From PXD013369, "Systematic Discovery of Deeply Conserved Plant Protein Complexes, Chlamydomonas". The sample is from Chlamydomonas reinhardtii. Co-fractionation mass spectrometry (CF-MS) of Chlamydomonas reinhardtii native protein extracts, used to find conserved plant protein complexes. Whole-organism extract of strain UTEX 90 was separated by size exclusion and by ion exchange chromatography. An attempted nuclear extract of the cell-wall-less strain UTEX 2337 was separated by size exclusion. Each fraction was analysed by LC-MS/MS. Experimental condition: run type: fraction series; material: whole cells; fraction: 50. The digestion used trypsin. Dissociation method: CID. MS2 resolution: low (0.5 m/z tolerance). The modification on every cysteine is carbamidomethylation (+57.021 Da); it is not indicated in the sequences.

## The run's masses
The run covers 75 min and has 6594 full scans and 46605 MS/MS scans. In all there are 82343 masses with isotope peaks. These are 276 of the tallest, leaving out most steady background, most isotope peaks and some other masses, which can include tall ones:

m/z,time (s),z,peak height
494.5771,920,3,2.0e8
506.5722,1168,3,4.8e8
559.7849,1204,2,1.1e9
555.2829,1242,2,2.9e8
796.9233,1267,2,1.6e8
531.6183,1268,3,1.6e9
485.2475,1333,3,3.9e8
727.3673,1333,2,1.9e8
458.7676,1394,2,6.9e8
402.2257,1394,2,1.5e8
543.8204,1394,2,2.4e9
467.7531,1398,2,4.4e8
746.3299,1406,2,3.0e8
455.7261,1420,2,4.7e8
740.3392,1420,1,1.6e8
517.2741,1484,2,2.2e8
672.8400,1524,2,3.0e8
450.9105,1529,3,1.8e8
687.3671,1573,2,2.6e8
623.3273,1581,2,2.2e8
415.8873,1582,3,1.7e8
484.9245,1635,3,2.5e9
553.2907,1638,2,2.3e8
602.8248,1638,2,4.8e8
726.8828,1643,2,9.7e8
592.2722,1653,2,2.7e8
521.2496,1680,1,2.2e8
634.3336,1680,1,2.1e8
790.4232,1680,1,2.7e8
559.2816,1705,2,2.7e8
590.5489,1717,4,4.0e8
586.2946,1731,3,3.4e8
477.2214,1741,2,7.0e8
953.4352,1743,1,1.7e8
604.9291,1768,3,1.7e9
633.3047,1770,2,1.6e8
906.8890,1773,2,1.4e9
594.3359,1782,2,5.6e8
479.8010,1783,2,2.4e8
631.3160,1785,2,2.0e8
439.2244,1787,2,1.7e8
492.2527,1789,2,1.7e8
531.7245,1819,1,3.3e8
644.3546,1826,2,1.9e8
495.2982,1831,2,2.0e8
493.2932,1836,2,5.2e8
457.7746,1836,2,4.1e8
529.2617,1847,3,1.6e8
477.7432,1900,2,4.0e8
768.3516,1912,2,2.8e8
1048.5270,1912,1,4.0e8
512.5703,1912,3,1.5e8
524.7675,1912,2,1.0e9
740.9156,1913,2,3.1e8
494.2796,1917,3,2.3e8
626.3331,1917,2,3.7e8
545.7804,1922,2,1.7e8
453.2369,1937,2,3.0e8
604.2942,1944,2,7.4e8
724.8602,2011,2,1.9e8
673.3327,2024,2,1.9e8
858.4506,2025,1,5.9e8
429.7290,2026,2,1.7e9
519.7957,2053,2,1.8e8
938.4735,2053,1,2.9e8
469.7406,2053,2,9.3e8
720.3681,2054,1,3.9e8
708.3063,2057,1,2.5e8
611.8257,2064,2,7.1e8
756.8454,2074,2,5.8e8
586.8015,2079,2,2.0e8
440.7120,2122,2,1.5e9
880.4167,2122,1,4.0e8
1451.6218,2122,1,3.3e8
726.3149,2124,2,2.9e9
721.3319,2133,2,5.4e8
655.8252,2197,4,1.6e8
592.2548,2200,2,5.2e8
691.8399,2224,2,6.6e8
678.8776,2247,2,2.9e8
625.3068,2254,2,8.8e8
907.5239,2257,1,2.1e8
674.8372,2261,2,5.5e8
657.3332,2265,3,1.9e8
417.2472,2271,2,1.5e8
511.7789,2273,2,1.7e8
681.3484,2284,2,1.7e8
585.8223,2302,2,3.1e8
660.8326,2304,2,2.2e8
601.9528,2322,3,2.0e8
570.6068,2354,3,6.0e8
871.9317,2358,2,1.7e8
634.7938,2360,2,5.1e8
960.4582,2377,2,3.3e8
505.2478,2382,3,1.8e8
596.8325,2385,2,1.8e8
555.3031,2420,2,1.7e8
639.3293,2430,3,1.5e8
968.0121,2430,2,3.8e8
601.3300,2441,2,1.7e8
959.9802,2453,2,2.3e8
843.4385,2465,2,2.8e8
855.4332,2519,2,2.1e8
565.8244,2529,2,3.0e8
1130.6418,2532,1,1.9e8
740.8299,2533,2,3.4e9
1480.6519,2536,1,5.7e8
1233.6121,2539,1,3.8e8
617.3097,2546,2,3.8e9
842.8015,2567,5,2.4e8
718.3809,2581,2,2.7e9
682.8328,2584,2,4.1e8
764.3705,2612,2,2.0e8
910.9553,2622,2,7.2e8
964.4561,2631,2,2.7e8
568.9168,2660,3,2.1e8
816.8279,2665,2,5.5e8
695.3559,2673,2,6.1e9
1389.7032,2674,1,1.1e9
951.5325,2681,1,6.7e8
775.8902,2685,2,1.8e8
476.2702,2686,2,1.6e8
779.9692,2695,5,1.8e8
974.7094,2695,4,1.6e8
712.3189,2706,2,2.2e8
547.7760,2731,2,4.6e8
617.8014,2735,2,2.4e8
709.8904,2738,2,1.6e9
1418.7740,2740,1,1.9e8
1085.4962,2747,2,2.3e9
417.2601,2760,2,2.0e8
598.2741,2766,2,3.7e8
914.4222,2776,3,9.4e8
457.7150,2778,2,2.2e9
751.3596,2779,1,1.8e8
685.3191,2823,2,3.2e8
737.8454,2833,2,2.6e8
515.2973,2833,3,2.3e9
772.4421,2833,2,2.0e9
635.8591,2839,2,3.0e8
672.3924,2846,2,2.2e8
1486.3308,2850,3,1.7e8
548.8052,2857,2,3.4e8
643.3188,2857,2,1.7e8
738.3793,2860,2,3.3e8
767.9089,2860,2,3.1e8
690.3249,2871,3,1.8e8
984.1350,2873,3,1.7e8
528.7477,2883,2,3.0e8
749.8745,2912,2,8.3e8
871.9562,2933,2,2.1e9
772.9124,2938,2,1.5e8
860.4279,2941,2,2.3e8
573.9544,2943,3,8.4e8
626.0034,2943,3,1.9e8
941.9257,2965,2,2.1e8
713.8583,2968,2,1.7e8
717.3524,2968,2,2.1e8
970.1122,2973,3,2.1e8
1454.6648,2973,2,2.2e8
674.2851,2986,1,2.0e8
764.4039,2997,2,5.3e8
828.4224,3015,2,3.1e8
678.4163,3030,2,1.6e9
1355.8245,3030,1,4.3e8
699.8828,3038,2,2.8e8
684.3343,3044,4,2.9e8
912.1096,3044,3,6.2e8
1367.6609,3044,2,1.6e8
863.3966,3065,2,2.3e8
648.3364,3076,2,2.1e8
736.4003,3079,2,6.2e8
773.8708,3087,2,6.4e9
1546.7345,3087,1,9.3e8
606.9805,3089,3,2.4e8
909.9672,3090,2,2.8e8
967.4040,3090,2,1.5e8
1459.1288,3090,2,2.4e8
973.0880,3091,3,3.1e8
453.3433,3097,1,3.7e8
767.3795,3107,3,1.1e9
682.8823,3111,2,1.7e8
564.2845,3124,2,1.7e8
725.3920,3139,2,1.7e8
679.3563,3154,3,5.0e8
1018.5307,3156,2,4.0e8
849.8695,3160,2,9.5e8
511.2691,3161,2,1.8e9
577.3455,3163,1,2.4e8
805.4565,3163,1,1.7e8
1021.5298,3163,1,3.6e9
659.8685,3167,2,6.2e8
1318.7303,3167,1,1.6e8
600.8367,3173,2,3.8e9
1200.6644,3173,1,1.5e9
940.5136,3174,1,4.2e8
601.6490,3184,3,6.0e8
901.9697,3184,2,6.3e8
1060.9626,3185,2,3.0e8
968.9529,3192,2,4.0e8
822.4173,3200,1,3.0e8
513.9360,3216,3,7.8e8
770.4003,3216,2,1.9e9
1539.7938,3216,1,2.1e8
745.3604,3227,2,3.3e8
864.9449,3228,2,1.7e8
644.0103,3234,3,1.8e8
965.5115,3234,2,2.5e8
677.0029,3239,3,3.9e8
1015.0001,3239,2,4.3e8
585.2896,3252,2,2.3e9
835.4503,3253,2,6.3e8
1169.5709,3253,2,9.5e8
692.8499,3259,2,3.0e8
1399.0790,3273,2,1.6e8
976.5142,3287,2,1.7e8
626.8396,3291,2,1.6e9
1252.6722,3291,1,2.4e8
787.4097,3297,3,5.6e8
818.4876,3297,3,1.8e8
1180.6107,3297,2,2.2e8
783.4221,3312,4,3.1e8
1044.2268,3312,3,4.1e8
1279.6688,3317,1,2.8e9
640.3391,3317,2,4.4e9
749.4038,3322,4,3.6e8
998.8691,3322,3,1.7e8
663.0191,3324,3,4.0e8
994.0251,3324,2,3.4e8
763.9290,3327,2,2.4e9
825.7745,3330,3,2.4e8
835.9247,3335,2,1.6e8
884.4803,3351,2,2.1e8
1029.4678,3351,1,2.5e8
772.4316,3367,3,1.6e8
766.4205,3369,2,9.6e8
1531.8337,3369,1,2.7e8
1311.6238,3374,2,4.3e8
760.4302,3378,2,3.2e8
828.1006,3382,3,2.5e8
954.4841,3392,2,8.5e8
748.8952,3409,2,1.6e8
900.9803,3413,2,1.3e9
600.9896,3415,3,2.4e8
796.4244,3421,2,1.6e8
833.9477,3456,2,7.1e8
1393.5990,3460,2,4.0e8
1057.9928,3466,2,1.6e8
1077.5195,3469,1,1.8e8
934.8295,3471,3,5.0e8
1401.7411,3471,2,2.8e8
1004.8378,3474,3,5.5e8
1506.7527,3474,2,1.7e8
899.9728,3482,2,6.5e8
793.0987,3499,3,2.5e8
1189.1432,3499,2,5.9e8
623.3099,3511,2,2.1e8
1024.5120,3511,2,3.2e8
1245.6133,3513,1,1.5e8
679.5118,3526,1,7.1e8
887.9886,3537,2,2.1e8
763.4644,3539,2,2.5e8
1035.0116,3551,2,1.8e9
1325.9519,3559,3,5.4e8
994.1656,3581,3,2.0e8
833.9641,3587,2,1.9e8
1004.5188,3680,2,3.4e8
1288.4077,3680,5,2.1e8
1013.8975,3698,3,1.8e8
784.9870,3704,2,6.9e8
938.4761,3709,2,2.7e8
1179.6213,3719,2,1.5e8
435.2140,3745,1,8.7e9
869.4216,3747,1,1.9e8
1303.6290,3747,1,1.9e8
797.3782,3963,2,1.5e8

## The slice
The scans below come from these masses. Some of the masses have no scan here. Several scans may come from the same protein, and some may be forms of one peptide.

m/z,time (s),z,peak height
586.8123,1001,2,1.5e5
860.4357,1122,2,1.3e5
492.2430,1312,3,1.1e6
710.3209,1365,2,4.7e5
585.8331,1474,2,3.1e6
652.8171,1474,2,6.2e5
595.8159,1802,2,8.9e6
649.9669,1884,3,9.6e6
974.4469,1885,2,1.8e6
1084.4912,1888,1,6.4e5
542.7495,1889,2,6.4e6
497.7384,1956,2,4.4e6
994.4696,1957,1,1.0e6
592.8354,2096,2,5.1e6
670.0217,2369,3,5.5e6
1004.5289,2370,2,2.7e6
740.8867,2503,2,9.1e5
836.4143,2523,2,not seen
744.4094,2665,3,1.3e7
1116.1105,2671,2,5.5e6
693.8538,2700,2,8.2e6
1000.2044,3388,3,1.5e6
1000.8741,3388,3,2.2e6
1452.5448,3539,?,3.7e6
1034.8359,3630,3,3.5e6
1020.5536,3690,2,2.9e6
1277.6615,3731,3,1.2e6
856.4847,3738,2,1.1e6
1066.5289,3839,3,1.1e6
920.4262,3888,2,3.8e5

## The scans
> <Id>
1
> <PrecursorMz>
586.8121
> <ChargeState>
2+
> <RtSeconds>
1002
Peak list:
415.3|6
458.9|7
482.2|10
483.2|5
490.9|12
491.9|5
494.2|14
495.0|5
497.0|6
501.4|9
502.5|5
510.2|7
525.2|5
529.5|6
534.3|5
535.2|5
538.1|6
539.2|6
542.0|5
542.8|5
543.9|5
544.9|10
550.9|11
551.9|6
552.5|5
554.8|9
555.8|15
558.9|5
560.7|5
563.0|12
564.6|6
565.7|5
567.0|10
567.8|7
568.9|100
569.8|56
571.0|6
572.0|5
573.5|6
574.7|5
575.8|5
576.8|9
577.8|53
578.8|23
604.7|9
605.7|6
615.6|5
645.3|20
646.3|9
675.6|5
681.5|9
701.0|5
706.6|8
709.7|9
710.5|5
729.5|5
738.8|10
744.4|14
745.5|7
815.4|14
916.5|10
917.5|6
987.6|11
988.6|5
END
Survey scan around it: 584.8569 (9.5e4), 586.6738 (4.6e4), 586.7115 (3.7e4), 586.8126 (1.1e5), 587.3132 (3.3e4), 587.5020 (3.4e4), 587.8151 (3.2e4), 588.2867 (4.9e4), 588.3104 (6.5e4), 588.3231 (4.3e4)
Labelled peaks: 482.2 is y4+, 494.2 is y9++, 510.2 is b6-H2O+, 577.8 is parent-H2O++, 645.3 is y5+, 646.3 is y5+ 13C, 744.4 is y6+, 745.5 is y6+ 13C, 815.4 is y7+, 916.5 is y8+, 917.5 is y8+ 13C, 987.6 is y9+, 988.6 is y9+ 13C
Call: GQATAVYHVAR [99%]
Protein: Inosine-5'-monophosphate dehydrogenase (CHLRE_14g614300v5, A8JAP7)

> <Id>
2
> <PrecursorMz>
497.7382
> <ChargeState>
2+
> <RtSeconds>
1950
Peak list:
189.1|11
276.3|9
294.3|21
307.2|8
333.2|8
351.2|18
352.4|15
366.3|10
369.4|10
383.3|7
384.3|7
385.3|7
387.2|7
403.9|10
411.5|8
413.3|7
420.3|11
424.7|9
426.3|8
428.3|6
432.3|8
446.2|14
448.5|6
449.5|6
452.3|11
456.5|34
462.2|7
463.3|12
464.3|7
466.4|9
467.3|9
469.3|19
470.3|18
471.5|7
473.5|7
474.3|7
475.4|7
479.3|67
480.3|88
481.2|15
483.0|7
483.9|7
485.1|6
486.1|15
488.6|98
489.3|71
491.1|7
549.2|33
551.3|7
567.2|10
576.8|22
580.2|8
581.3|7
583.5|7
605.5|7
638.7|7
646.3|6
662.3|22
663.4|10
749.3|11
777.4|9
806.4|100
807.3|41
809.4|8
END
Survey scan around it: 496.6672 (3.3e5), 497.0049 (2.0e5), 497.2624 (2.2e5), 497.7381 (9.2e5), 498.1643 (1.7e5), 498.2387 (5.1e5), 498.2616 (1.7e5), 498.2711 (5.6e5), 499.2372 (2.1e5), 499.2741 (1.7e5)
Labelled peaks: 189.1 is b2+, 333.2 is b4+, 403.9 is y8++, 420.3 is y4+, 428.3 is b5-H2O+, 446.2 is b5+, 469.3 is y9++, 488.6 is parent-H2O++, 549.2 is y5+, 646.3 is b7+, 662.3 is y6+, 663.4 is y6+ 13C, 749.3 is y7+, 777.4 is b8+, 806.4 is y8+, 807.3 is y8+ 13C
Call: GMGSLEAMAK [99%]
Protein: Inosine-5'-monophosphate dehydrogenase (CHLRE_14g614300v5, A8JAP7)

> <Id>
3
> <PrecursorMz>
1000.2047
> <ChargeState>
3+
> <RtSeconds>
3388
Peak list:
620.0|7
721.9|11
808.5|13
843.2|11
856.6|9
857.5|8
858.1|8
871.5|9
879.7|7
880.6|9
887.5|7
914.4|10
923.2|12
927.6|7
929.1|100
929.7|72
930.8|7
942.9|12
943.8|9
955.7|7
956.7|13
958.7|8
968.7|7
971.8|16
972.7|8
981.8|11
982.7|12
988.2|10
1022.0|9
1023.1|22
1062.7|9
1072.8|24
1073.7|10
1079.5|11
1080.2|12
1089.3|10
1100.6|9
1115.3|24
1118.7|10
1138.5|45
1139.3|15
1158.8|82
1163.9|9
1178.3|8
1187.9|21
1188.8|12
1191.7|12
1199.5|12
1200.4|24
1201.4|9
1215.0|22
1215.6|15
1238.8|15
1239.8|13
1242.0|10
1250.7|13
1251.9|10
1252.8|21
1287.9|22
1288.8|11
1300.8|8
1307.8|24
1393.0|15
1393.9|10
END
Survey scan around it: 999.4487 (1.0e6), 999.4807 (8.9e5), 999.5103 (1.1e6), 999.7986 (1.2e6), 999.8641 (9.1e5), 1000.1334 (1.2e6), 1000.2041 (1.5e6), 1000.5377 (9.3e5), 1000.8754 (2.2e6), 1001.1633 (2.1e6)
Labelled peaks: 721.9 is y15++, 914.4 is y19++, 929.1 is y28+++, 956.7 is b9+ or y29-H2O+++, 971.8 is y20++, 1022.0 is y21++ or b20++, 1072.8 is y22++, 1138.5 is y23++, 1187.9 is y24++, 1287.9 is y26++, 1393.0 is y28++
Call: LTPLAEVMTTDLVTAPEGTTADAAGALLKK [90%]
Protein: Inosine-5'-monophosphate dehydrogenase (CHLRE_14g614300v5, A8JAP7)

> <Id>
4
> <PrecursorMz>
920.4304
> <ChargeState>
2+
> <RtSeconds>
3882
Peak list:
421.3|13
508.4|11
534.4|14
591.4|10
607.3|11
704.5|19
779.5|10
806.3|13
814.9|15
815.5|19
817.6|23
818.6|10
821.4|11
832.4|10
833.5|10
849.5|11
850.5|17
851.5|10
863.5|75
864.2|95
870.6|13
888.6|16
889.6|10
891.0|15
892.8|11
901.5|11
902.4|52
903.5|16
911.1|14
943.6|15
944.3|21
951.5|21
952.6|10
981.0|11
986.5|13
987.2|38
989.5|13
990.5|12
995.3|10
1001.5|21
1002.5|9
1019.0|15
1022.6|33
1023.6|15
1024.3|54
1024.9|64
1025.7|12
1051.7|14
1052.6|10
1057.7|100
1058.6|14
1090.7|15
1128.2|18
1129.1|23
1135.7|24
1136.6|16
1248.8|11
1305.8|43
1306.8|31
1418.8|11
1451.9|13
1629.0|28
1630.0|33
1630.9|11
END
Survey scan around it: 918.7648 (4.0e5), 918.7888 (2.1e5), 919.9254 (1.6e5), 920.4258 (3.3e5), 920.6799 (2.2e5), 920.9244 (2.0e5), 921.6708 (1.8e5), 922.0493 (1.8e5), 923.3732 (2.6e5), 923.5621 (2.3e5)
Labelled peaks: none
Call: not identified

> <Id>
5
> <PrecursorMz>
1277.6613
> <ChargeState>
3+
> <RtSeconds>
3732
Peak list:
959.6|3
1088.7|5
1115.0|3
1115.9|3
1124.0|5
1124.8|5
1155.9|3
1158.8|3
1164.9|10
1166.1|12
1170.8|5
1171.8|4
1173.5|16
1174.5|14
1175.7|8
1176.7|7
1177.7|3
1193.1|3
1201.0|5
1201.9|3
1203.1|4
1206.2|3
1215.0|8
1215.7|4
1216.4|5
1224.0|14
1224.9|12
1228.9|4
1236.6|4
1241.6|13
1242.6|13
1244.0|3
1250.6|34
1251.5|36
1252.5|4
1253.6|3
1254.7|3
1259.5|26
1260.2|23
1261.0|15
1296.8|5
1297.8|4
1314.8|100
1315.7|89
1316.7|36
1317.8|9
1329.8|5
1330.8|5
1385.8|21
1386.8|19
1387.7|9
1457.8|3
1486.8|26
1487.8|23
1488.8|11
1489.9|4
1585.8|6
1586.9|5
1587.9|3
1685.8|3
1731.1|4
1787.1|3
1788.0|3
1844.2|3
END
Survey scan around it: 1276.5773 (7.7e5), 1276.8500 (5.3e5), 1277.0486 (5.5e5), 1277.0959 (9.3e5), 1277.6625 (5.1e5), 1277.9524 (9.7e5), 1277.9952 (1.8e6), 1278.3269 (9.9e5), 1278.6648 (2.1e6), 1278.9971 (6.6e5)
Labelled peaks: 1088.7 is y12+, 1173.5 is b21++, 1224.0 is y25++ or b22++, 1250.6 is b23-H2O++ or b23-NH3++, 1259.5 is b23++, 1296.8 is y14-H2O+, 1314.8 is y14+, 1315.7 is y14+ 13C, 1385.8 is y15+ or b12+, 1486.8 is y16+, 1487.8 is y16+ 13C
Call: DIDFINDKLTPLAEVMTTDLVTAPEGTTADAAGALLK [60%]
Protein: Inosine-5'-monophosphate dehydrogenase (CHLRE_14g614300v5, A8JAP7), if the peptide is right

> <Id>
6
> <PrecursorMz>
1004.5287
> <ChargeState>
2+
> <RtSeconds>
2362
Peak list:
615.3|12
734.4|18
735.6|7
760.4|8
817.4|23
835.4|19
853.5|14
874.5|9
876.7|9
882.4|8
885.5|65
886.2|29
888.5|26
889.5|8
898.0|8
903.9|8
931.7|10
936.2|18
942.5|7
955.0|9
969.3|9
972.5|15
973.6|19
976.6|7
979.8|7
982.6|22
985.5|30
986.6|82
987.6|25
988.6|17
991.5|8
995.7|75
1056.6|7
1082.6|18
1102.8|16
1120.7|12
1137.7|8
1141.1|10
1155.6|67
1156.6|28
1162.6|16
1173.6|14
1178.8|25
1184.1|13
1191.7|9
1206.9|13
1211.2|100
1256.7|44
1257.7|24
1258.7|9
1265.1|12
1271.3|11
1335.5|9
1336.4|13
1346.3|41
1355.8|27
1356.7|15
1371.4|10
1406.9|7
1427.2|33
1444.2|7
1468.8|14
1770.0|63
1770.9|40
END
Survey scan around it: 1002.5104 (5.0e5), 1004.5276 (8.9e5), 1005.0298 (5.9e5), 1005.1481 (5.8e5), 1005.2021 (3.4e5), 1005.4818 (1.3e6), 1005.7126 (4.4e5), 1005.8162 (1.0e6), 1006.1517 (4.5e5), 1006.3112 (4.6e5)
Labelled peaks: 734.4 is b7-H2O+, 735.6 is b7-H2O+ 13C, 760.4 is y7+, 817.4 is y8+, 835.4 is b8-H2O+, 853.5 is b8+, 876.7 is y18-H2O++, 885.5 is y18++, 888.5 is y9+, 889.5 is y9+ 13C, 931.7 is b19++, 936.2 is y19++, 995.7 is parent-H2O++, 1120.7 is b11+, 1137.7 is y12-H2O+, 1155.6 is y12+, 1156.6 is y12+ 13C, 1173.6 is b12-H2O+, 1191.7 is b12+, 1256.7 is y13+, 1257.7 is y13+ 13C, 1355.8 is y14+, 1356.7 is y14+ 13C, 1468.8 is y15+, 1770.0 is y18+, 1770.9 is y18+ 13C
Call: HTPGFIVTPAVAGPNDTVSK [99%]
Protein: Inosine-5'-monophosphate dehydrogenase (CHLRE_14g614300v5, A8JAP7)

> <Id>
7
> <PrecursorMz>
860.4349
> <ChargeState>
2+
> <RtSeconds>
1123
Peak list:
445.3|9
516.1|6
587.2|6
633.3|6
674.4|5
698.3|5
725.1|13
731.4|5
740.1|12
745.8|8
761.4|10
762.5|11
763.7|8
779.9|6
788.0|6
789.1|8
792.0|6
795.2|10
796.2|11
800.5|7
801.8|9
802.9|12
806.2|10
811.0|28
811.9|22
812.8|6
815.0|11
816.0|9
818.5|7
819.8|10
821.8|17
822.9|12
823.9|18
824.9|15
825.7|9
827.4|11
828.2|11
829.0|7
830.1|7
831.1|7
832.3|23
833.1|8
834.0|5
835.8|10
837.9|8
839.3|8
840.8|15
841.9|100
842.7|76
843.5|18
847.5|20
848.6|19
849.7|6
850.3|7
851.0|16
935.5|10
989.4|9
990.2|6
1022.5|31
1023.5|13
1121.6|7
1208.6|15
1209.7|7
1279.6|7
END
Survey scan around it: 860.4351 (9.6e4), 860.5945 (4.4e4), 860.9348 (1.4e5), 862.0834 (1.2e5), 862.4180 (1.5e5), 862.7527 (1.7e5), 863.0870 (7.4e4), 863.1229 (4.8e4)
Labelled peaks: 445.3 is y4+, 516.1 is y5+, 587.2 is y6+, 674.4 is y7+, 698.3 is b7+, 740.1 is y16++, 761.4 is y8+, 935.5 is y10+, 1022.5 is y11+, 1023.5 is y11+ 13C, 1121.6 is y12+, 1208.6 is y13+, 1209.7 is y13+ 13C, 1279.6 is y14+
Call: LQQAASVSSSSSAAAAQR [99%]
Protein: Metallo-beta-lactamase domain-containing protein (CHLRE_12g492250v5, A0A2K3D1X6)

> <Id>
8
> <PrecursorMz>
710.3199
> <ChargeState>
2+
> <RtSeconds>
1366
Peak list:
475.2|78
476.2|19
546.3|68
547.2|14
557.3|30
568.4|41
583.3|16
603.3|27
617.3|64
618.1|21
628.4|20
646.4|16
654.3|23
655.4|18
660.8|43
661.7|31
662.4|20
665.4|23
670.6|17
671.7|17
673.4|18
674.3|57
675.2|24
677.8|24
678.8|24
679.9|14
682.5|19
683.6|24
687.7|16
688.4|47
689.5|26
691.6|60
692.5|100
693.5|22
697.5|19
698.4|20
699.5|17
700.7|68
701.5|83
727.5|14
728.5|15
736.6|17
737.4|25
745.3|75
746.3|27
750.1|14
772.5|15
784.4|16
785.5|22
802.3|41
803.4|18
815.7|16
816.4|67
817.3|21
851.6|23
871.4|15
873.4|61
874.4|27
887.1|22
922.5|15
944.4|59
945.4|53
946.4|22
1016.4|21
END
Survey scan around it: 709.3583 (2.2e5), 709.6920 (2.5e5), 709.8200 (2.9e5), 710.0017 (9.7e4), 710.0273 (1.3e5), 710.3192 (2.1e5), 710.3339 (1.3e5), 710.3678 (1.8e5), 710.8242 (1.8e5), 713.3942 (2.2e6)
Labelled peaks: none
Call: no confident match

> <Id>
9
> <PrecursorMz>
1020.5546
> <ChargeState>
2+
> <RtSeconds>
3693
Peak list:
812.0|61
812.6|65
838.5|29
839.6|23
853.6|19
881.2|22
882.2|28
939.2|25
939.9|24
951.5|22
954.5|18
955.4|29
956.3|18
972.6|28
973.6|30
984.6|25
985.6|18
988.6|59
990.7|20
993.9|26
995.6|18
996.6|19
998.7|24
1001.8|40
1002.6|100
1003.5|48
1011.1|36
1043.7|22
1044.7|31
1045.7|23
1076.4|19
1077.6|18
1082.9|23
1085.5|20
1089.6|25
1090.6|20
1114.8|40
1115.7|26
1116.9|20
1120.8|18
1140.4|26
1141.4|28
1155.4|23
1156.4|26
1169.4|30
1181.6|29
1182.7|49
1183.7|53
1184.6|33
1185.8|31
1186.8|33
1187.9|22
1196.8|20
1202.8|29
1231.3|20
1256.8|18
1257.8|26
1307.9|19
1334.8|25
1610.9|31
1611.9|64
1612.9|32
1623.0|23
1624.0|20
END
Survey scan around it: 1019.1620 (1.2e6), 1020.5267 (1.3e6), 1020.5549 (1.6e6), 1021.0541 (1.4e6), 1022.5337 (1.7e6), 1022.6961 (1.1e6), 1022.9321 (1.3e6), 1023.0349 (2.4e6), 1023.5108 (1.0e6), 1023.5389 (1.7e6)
Labelled peaks: none
Call: unknown

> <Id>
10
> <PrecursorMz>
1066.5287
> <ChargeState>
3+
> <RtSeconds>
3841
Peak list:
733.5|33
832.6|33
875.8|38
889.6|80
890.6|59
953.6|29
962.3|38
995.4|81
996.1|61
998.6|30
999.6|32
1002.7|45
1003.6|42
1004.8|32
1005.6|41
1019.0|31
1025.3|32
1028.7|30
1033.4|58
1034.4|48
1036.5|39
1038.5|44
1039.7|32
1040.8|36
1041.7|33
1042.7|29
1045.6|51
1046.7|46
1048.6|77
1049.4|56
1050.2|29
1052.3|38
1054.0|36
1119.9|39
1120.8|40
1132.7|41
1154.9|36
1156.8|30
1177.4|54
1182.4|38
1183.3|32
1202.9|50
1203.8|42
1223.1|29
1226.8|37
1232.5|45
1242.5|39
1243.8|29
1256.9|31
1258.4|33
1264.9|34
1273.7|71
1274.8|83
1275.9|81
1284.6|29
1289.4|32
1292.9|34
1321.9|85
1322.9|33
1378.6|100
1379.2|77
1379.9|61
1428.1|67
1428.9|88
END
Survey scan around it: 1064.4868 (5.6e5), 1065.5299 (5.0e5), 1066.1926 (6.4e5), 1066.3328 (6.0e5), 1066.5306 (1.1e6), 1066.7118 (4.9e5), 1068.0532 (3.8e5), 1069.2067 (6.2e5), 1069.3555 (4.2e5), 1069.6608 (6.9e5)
Labelled peaks: 733.5 is y6+, 832.6 is y7+, 889.6 is y8+, 1002.7 is y9+, 1182.4 is b23++, 1202.9 is y11+, 1203.8 is y11+ 13C, 1223.1 is b24-H2O++ or b24-NH3++, 1242.5 is y22++, 1273.7 is y12+, 1284.6 is y23-NH3++, 1292.9 is y23++, 1378.6 is y25++, 1428.1 is y26++
Call: GPGEVNGTMIIEQVMEHVAAELGVNPEAFR as its M+3 isotope [30%] / GPGEVN(+0.98)GTMIIEQVMEHVAAELGVNPEAFR as its M+2 isotope [30%] / GPGEVNGTMIIEQ(+0.98)VMEHVAAELGVNPEAFR as its M+2 isotope [25%]
The extra dalton could be deamidation or an isotope peak.
Protein: FAD-binding PCMH-type domain-containing protein (CHLRE_11g467688v5, A0A2K3D7P3)

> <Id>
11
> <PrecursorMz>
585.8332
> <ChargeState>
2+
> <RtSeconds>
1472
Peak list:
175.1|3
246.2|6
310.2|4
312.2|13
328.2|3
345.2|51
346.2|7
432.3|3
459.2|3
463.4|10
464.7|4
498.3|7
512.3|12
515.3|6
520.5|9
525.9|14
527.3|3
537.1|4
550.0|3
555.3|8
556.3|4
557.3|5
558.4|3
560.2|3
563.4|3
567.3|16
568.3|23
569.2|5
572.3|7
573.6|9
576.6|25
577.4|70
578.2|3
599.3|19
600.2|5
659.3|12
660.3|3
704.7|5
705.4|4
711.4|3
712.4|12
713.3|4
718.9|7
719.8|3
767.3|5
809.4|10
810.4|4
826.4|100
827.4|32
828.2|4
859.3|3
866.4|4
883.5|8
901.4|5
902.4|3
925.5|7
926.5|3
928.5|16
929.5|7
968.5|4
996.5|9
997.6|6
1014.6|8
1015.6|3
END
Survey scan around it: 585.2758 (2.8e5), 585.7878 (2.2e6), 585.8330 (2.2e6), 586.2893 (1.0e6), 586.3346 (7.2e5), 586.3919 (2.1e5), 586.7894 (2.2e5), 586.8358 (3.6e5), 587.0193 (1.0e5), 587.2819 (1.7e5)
Labelled peaks: 175.1 is y1+, 328.2 is y3-NH3+, 345.2 is y3+, 512.3 is b4+, 555.3 is a5+, 576.6 is parent-H2O++, 659.3 is y7+, 660.3 is y7+ 13C, 711.4 is b7+, 809.4 is b8-NH3+, 810.4 is b8-NH3+ 13C, 826.4 is b8+, 827.4 is b8+ 13C, 866.4 is b9-NH3+, 901.4 is y9+, 902.4 is y9+ 13C, 968.5 is a10+, 996.5 is b10+, 1014.6 is y10+, 1015.6 is y10+ 13C
Call: RLIEAGADGLR [99%]
Protein: Inosine-5'-monophosphate dehydrogenase (CHLRE_14g614300v5, A8JAP7)

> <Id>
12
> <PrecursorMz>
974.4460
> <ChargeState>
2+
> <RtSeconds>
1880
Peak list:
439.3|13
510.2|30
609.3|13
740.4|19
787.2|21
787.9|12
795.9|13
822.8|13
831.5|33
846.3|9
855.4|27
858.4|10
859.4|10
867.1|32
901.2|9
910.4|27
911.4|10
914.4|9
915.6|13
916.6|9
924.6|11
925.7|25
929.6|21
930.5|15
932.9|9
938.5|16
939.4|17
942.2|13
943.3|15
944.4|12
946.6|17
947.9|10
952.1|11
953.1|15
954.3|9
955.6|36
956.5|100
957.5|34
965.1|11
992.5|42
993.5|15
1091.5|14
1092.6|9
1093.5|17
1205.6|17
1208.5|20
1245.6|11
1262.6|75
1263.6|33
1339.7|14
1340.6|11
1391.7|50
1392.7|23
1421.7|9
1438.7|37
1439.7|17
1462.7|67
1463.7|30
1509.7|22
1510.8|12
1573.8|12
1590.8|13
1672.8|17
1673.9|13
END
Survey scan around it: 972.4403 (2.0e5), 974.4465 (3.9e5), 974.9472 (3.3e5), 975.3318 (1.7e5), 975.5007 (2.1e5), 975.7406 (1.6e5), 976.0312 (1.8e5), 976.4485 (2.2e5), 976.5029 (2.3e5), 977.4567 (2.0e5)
Labelled peaks: 439.3 is y3+, 510.2 is y4+, 609.3 is y5+, 740.4 is y6+, 795.9 is y14++, 831.5 is y15++, 855.4 is y7+, 867.1 is y16++, 938.5 is b10-H2O+, 939.4 is b10-NH3+, 956.5 is b10+, 957.5 is b10+ 13C, 992.5 is y8+, 993.5 is y8+ 13C, 1091.5 is y9+, 1092.6 is y9+ 13C, 1093.5 is b11+, 1205.6 is y10+, 1208.5 is b12+, 1262.6 is y11+, 1263.6 is y11+ 13C, 1339.7 is b13+, 1340.6 is b13+ 13C, 1391.7 is y12+, 1392.7 is y12+ 13C, 1421.7 is b14-NH3+, 1438.7 is b14+, 1439.7 is b14+ 13C, 1462.7 is y13+, 1463.7 is y13+ 13C, 1509.7 is b15+, 1510.8 is b15+ 13C, 1590.8 is y14+, 1672.8 is b16+, 1673.9 is b16+ 13C
Call: TNAAQAEGNVHDMVAYEK [99%]
Protein: Inosine-5'-monophosphate dehydrogenase (CHLRE_14g614300v5, A8JAP7)

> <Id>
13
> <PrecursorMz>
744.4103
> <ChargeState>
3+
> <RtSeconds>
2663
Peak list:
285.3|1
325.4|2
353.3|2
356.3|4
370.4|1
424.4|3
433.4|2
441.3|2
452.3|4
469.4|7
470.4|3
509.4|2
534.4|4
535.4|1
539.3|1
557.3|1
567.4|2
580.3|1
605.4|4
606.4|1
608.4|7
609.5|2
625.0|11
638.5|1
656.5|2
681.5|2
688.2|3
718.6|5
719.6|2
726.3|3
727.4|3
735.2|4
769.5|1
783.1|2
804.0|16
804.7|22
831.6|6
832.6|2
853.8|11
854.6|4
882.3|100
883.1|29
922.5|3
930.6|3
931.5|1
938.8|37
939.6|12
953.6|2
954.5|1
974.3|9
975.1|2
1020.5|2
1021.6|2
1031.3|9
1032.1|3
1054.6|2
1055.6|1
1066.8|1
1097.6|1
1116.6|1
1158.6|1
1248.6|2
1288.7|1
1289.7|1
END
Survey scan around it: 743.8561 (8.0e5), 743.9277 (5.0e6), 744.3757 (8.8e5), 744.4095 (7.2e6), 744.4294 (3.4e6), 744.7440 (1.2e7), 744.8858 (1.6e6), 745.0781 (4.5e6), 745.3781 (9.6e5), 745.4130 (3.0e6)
Labelled peaks: 356.3 is b4+, 441.3 is a5+, 452.3 is b5-NH3+, 469.4 is b5+, 470.4 is b5+ 13C, 509.4 is b6-NH3+, 608.4 is b7-NH3+, 609.5 is b7-NH3+ 13C, 625.0 is b14++, 804.0 is y16++, 853.8 is y17++, 882.3 is y18++, 938.8 is y19++, 974.3 is y20++, 1031.3 is y21++
Call: VANALGVPIIADGGVQNSGHITK [90%]
Protein: Inosine-5'-monophosphate dehydrogenase (CHLRE_14g614300v5, A8JAP7)

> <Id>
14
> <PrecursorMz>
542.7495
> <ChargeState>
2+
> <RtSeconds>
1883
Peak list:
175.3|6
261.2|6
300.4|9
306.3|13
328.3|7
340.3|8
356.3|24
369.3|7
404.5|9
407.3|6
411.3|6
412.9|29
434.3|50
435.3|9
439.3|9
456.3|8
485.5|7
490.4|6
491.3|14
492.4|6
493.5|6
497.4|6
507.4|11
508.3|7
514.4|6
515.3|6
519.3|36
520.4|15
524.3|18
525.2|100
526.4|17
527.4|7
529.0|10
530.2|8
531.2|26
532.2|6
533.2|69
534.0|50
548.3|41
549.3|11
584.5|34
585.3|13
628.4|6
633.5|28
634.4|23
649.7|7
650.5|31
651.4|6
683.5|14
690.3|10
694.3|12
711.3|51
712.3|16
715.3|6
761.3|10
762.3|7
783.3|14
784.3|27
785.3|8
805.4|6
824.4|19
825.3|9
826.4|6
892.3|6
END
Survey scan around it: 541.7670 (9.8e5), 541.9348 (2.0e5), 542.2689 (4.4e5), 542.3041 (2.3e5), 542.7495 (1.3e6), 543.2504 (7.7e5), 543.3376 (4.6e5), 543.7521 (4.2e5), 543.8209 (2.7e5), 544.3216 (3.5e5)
Labelled peaks: 175.3 is y1+, 261.2 is b2+, 306.3 is y2+, 356.3 is b3-H2O+ or y6++, 412.9 is y7++, 434.3 is y4+, 435.3 is y4+ 13C, 519.3 is b4-H2O+, 520.4 is b4-H2O+ 13C, 531.2 is y5-NH3+, 532.2 is y5-NH3+ 13C, 548.3 is y5+, 549.3 is y5+ 13C, 690.3 is b6-H2O+, 694.3 is y6-NH3+, 711.3 is y6+, 712.3 is y6+ 13C, 761.3 is b7-H2O+, 824.4 is y7+, 825.3 is y7+ 13C, 892.3 is b8-H2O+
Call: EMLYNGAMR [99%]
Protein: Inosine-5'-monophosphate dehydrogenase (CHLRE_14g614300v5, A8JAP7)

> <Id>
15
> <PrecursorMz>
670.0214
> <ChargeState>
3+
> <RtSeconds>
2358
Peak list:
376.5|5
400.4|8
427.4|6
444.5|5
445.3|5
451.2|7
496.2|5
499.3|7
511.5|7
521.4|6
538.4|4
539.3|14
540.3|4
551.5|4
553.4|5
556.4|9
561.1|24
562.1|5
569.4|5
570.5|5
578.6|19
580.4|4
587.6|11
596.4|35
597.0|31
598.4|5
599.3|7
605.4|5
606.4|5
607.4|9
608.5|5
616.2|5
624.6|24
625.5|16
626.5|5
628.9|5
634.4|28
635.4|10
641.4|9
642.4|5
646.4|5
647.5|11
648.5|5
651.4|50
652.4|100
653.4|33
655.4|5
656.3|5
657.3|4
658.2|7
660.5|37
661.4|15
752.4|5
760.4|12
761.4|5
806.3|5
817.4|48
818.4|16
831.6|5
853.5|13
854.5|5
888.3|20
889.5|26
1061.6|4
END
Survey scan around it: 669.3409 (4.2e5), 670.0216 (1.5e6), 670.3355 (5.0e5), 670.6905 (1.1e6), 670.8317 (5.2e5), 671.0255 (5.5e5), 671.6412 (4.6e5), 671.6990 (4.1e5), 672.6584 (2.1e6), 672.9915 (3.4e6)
The same neutral mass as scan 6, at another charge and at about the same time. Shared peaks include that scan's b8+, y7+ and y8+.
Labelled peaks: 511.5 is b10++, 561.1 is b11++, 578.6 is y12++, 587.6 is b12-H2O++, 596.4 is b12++, 628.9 is y13++, 646.4 is y6-NH3+, 752.4 is b7+, 760.4 is y7+, 761.4 is y7+ 13C, 817.4 is y8+, 818.4 is y8+ 13C, 853.5 is b8+, 854.5 is b8+ 13C, 888.3 is y9+ or b18++
Call: HTPGFIVTPAVAGPNDTVSK [90%]
Protein: Inosine-5'-monophosphate dehydrogenase (CHLRE_14g614300v5, A8JAP7)

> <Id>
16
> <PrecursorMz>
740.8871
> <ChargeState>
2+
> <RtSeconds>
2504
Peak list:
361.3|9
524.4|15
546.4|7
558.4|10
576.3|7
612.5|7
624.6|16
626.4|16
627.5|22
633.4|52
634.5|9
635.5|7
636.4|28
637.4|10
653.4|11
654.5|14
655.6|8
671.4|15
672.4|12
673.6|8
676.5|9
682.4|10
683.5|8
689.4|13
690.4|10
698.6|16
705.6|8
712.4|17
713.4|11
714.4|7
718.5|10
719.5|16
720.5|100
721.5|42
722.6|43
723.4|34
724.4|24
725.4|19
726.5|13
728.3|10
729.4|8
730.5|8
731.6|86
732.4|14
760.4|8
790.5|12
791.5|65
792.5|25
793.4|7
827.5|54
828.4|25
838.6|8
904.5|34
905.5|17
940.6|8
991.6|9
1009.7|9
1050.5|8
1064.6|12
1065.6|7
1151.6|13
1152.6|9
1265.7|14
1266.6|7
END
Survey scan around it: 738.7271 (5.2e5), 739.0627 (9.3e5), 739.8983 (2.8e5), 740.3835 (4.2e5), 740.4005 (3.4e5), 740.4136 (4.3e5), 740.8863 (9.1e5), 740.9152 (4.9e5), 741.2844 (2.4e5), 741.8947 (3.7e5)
Labelled peaks: 361.3 is y3+, 524.4 is y4+, 558.4 is b5-H2O+, 576.3 is b5+, 633.4 is y11++, 671.4 is b6-H2O+, 689.4 is b6+, 720.5 is y6+, 721.5 is y6+ 13C, 731.6 is parent-H2O++, 760.4 is b7+, 791.5 is y7+, 792.5 is y7+ 13C, 904.5 is y8+, 905.5 is y8+ 13C, 1064.6 is y9+, 1065.6 is y9+ 13C, 1151.6 is y10+, 1152.6 is y10+ 13C, 1265.7 is y11+, 1266.6 is y11+ 13C
Call: TINSCLAPVYSVR as its M+1 isotope [99%]
Protein: FAD-binding PCMH-type domain-containing protein (CHLRE_11g467688v5, A0A2K3D7P3)

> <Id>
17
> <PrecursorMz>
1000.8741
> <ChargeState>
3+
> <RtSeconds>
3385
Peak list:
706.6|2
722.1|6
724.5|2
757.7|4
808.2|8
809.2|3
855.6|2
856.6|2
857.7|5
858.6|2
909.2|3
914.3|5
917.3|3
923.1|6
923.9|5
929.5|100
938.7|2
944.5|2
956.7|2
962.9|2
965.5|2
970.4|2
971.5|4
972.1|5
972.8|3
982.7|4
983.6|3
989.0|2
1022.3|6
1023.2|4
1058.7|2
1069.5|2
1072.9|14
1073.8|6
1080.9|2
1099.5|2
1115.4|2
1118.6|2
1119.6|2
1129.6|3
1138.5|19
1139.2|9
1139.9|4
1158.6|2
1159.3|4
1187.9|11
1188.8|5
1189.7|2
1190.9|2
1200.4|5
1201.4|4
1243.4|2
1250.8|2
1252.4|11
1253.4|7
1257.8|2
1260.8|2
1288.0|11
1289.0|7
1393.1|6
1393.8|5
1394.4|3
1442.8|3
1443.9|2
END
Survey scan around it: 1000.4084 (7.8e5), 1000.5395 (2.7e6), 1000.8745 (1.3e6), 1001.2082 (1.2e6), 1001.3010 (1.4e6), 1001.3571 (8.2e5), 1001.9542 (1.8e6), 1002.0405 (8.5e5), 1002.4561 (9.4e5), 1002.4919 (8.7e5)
Labelled peaks: 724.5 is b7+, 1058.7 is y11+, 1072.9 is y22++, 1138.5 is y23++, 1187.9 is y24++, 1252.4 is y25++, 1288.0 is y26++, 1442.8 is y15+, 1443.9 is y15+ 13C
Call: LTPLAEVMTTDLVTAPEGTTADAAGALLKK as its M+2 isotope [99%]
Protein: Inosine-5'-monophosphate dehydrogenase (CHLRE_14g614300v5, A8JAP7)

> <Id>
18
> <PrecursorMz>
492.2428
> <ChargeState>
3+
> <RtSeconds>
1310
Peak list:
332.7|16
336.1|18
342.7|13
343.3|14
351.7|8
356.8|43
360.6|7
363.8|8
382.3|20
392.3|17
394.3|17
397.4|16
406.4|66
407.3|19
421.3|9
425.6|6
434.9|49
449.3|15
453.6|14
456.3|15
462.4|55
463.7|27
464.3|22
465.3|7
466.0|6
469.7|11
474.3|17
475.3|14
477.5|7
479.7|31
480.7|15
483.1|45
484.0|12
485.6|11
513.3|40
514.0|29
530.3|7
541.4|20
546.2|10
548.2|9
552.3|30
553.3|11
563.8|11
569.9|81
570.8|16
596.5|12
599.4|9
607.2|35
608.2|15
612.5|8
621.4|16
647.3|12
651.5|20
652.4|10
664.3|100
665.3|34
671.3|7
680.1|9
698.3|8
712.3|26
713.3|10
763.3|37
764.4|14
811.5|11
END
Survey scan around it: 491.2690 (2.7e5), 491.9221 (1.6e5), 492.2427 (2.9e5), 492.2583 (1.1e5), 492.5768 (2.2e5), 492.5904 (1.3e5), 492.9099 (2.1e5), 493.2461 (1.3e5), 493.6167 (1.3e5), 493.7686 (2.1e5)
Labelled peaks: 332.7 is y6++, 356.8 is b6++, 382.3 is y7++, 394.3 is y3+, 406.4 is b7++, 425.6 is b8-H2O++, 434.9 is b8++, 462.4 is y8++, 541.4 is b10++, 552.3 is b5+, 553.3 is b5+ 13C, 607.2 is y5+, 608.2 is y5+ 13C, 621.4 is b11++, 664.3 is y6+, 665.3 is y6+ 13C, 712.3 is b6+, 713.3 is b6+ 13C, 763.3 is y7+, 764.4 is y7+ 13C, 811.5 is b7+
Call: IHSTICVGNVCSK [99%]
Protein: Vacuolar protein sorting-associated protein 29 (CHLRE_12g499900v5, A8IJ00)

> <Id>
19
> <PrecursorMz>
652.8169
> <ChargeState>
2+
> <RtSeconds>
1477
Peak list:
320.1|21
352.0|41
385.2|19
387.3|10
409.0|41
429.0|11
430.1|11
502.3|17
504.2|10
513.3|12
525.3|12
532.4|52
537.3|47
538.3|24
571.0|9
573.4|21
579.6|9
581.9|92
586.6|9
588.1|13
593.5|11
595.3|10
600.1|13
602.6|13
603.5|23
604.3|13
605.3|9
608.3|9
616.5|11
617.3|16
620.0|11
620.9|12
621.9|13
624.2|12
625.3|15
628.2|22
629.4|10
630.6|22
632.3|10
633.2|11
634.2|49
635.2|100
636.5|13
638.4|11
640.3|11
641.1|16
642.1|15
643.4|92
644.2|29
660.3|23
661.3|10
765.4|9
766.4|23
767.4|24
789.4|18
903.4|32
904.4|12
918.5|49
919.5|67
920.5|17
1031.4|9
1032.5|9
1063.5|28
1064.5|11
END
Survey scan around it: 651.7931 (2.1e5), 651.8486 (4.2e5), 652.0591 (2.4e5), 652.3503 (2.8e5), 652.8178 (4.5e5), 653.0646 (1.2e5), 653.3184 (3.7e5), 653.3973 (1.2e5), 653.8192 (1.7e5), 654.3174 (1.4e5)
Labelled peaks: 387.3 is y3+, 502.3 is y4+, 532.4 is y9++, 573.4 is y5+, 581.9 is y10++, 617.3 is y11++ or a6+, 628.2 is b6-NH3+, 629.4 is b6-NH3+ 13C, 660.3 is y6+, 661.3 is y6+ 13C, 789.4 is y7+, 903.4 is y8+, 904.4 is y8+ 13C, 918.5 is b9+, 1031.4 is b10+, 1063.5 is y9+, 1064.5 is y9+ 13C
Call: AAVCNESADIVR [99%]
Protein: GST C-terminal domain-containing protein (CHLRE_14g611517v5, A0A2K3CX98)

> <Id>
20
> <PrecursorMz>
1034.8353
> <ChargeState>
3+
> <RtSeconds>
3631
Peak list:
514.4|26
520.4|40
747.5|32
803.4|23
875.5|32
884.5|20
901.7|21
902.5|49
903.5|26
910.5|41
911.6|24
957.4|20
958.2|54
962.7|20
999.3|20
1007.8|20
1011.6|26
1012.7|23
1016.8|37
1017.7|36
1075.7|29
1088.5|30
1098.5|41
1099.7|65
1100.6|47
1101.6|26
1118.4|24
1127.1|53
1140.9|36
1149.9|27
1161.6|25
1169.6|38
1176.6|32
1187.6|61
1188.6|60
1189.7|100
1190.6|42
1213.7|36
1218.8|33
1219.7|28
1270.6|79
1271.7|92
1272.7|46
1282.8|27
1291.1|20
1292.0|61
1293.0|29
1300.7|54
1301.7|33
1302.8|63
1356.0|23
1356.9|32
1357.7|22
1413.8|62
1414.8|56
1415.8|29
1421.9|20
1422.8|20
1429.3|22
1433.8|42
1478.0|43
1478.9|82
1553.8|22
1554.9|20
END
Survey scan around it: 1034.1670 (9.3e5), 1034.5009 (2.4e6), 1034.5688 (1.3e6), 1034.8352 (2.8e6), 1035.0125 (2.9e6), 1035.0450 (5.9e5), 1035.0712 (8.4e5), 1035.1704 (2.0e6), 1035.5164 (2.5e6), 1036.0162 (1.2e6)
Labelled peaks: 520.4 is y4+, 747.5 is y6+, 803.4 is b7+, 884.5 is b8-H2O+, 902.5 is b8+, 903.5 is b8+ 13C, 910.5 is y7+, 911.6 is y7+ 13C, 957.4 is y17++, 1011.6 is y8+, 1088.5 is b10+, 1098.5 is y9+, 1149.9 is y21++, 1169.6 is b11-H2O+, 1187.6 is b11+, 1213.7 is y10+, 1270.6 is y11+, 1291.1 is b24++, 1300.7 is b12+, 1301.7 is b12+ 13C, 1356.0 is b25++, 1413.8 is b13+, 1414.8 is b13+ 13C, 1478.0 is b27++
Call: MLWETAAVDAVILDSSQGDSTYQVEMIK as its M+2 isotope [98%]
Protein: Inosine-5'-monophosphate dehydrogenase (CHLRE_14g614300v5, A8JAP7)

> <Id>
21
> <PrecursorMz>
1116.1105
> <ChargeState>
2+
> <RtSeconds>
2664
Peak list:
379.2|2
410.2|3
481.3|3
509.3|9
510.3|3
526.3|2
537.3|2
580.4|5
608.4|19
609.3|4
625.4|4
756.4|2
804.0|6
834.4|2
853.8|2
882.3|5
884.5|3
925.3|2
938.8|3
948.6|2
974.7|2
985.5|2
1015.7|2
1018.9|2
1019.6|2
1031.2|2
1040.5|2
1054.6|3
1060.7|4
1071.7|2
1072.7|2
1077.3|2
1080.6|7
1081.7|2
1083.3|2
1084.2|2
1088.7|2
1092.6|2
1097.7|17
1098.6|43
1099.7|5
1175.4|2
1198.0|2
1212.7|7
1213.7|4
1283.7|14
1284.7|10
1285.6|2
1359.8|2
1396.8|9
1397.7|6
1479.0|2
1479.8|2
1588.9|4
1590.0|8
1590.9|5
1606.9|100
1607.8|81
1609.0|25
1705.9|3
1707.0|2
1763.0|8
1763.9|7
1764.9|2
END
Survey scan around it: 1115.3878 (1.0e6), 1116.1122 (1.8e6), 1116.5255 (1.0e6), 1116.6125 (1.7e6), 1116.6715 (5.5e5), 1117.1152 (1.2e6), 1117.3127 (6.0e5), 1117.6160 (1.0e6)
The same neutral mass as scan 13, at another charge and at about the same time. The peaks in common include that scan's y16++, y17++, y18++, y19++ and y21++.
Labelled peaks: 481.3 is y4-NH3+, 509.3 is b6-NH3+, 510.3 is b6-NH3+ 13C, 526.3 is b6+, 608.4 is b7-NH3+, 609.3 is b7-NH3+ 13C, 804.0 is y16++, 853.8 is y17++, 882.3 is y18++, 884.5 is y8+, 938.8 is y19++, 948.6 is b10+, 1019.6 is b11+, 1031.2 is y21++, 1040.5 is y10+, 1080.6 is y11-NH3+, 1081.7 is y11-NH3+ 13C, 1097.7 is y11+, 1212.7 is y12+, 1213.7 is y12+ 13C, 1283.7 is y13+, 1284.7 is y13+ 13C, 1396.8 is y14+, 1397.7 is y14+ 13C, 1588.9 is y16-H2O+, 1590.0 is b17+, 1590.9 is b17+ 13C, 1606.9 is y16+, 1607.8 is y16+ 13C, 1763.0 is y18+, 1763.9 is y18+ 13C
Call: VANALGVPIIADGGVQNSGHITK [99%]
Protein: Inosine-5'-monophosphate dehydrogenase (CHLRE_14g614300v5, A8JAP7)

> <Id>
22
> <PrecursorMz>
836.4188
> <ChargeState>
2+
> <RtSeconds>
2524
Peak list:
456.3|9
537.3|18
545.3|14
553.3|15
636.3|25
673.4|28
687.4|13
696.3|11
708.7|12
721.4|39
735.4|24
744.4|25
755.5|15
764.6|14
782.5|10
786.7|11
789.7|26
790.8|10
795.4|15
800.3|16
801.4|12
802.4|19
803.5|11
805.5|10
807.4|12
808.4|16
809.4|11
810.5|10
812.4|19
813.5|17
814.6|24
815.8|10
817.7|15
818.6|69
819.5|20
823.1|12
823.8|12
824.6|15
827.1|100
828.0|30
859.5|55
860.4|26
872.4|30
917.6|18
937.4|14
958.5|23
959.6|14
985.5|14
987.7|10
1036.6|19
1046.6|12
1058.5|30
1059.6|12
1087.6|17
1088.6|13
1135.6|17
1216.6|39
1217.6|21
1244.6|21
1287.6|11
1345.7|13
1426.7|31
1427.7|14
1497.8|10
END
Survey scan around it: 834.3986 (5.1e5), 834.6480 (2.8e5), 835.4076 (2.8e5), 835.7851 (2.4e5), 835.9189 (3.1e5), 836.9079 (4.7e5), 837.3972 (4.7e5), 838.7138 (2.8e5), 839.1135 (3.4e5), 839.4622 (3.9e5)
Labelled peaks: none
Call: no peptide assigned

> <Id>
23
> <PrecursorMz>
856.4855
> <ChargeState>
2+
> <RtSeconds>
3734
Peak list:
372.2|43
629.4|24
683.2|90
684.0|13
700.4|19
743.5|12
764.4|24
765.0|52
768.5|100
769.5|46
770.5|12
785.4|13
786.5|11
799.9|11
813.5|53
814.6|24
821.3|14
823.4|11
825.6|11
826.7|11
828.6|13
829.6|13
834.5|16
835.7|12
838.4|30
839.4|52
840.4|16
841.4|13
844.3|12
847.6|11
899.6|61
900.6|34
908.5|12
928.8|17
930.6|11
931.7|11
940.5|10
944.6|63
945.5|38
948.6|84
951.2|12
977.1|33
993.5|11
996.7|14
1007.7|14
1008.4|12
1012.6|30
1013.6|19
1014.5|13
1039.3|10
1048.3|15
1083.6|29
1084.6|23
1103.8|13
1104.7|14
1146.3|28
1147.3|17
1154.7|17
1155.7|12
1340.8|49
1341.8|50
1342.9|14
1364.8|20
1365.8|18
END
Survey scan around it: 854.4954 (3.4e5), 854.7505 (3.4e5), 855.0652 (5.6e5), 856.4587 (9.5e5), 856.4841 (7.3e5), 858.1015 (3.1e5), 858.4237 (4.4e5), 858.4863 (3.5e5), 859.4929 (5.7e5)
Labelled peaks: 372.2 is y4+, 629.4 is b6+, 683.2 is y13++, 700.4 is b7+, 764.4 is y14++, 768.5 is y7+, 769.5 is y7+ 13C, 813.5 is b8+, 814.6 is b8+ 13C, 847.6 is parent-H2O++, 899.6 is y8+, 900.6 is y8+ 13C, 944.6 is b9+, 945.5 is b9+ 13C, 1012.6 is y9+, 1013.6 is y9+ 13C, 1083.6 is y10+, 1084.6 is y10+ 13C, 1154.7 is y11+, 1155.7 is y11+ 13C, 1340.8 is b12+, 1341.8 is b12+ 13C, 1364.8 is y13+, 1365.8 is y13+ 13C
Call: ALYPLAALMPWLPAGK [99%]
Protein: FAD-binding PCMH-type domain-containing protein (CHLRE_11g467688v5, A0A2K3D7P3)

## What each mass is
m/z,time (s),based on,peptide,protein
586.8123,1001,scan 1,GQATAVYHVAR,Inosine-5'-monophosphate dehydrogenase (A8JAP7)
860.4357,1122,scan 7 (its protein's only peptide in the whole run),LQQAASVSSSSSAAAAQR,Metallo-beta-lactamase domain-containing protein (A0A2K3D1X6) (rests on one peptide)
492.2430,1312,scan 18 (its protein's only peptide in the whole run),IHSTICVGNVCSK,Vacuolar protein sorting-associated protein 29 (A8IJ00) (rests on one peptide)
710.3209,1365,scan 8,unknown,-
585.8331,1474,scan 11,RLIEAGADGLR,Inosine-5'-monophosphate dehydrogenase (A8JAP7)
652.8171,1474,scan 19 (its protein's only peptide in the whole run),AAVCNESADIVR,GST C-terminal domain-containing protein (A0A2K3CX98) (rests on one peptide)
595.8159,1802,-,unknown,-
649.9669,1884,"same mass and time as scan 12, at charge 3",TNAAQAEGNVHDMVAYEK,Inosine-5'-monophosphate dehydrogenase (A8JAP7)
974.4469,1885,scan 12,TNAAQAEGNVHDMVAYEK,Inosine-5'-monophosphate dehydrogenase (A8JAP7)
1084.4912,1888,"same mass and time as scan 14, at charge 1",EMLYNGAMR,Inosine-5'-monophosphate dehydrogenase (A8JAP7)
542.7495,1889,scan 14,EMLYNGAMR,Inosine-5'-monophosphate dehydrogenase (A8JAP7)
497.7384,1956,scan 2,GMGSLEAMAK,Inosine-5'-monophosphate dehydrogenase (A8JAP7)
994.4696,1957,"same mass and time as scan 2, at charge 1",GMGSLEAMAK,Inosine-5'-monophosphate dehydrogenase (A8JAP7)
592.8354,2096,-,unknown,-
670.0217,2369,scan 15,HTPGFIVTPAVAGPNDTVSK,Inosine-5'-monophosphate dehydrogenase (A8JAP7)
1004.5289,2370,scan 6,HTPGFIVTPAVAGPNDTVSK,Inosine-5'-monophosphate dehydrogenase (A8JAP7)
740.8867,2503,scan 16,TINSCLAPVYSVR as its M+1 isotope,FAD-binding PCMH-type domain-containing protein (A0A2K3D7P3)
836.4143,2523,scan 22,unknown,-
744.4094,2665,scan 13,VANALGVPIIADGGVQNSGHITK,Inosine-5'-monophosphate dehydrogenase (A8JAP7)
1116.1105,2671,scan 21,VANALGVPIIADGGVQNSGHITK,Inosine-5'-monophosphate dehydrogenase (A8JAP7)
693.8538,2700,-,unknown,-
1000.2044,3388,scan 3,LTPLAEVMTTDLVTAPEGTTADAAGALLKK,Inosine-5'-monophosphate dehydrogenase (A8JAP7)
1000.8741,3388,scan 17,LTPLAEVMTTDLVTAPEGTTADAAGALLKK as its M+2 isotope,Inosine-5'-monophosphate dehydrogenase (A8JAP7)
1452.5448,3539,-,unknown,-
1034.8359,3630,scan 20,MLWETAAVDAVILDSSQGDSTYQVEMIK as its M+2 isotope,Inosine-5'-monophosphate dehydrogenase (A8JAP7)
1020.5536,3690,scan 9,unknown,-
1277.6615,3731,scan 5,DIDFINDKLTPLAEVMTTDLVTAPEGTTADAAGALLK (uncertain),"Inosine-5'-monophosphate dehydrogenase (A8JAP7), if the peptide is right"
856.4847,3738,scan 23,ALYPLAALMPWLPAGK,FAD-binding PCMH-type domain-containing protein (A0A2K3D7P3)
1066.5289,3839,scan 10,GPGEVNGTMIIEQVMEHVAAELGVNPEAFR as its M+3 isotope (uncertain),FAD-binding PCMH-type domain-containing protein (A0A2K3D7P3)
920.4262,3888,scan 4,unknown,-

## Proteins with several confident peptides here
- Scans 1, 2, 3, 6, 11, 12, 13, 14, 15, 17, 20 and 21: 9 peptides of Inosine-5'-monophosphate dehydrogenase (CHLRE_14g614300v5, A8JAP7). These scans cover residues 105-124, 165-194, 256-283, 307-317, 337-370, 408-417, 474-482 and 487-504 of its 507 residues. Scan 5 may belong here too.
- Scans 10, 16 and 23: 3 peptides of FAD-binding PCMH-type domain-containing protein (CHLRE_11g467688v5, A0A2K3D7P3). These scans cover residues 66-78, 836-851 and 1141-1170 of its 1663 residues.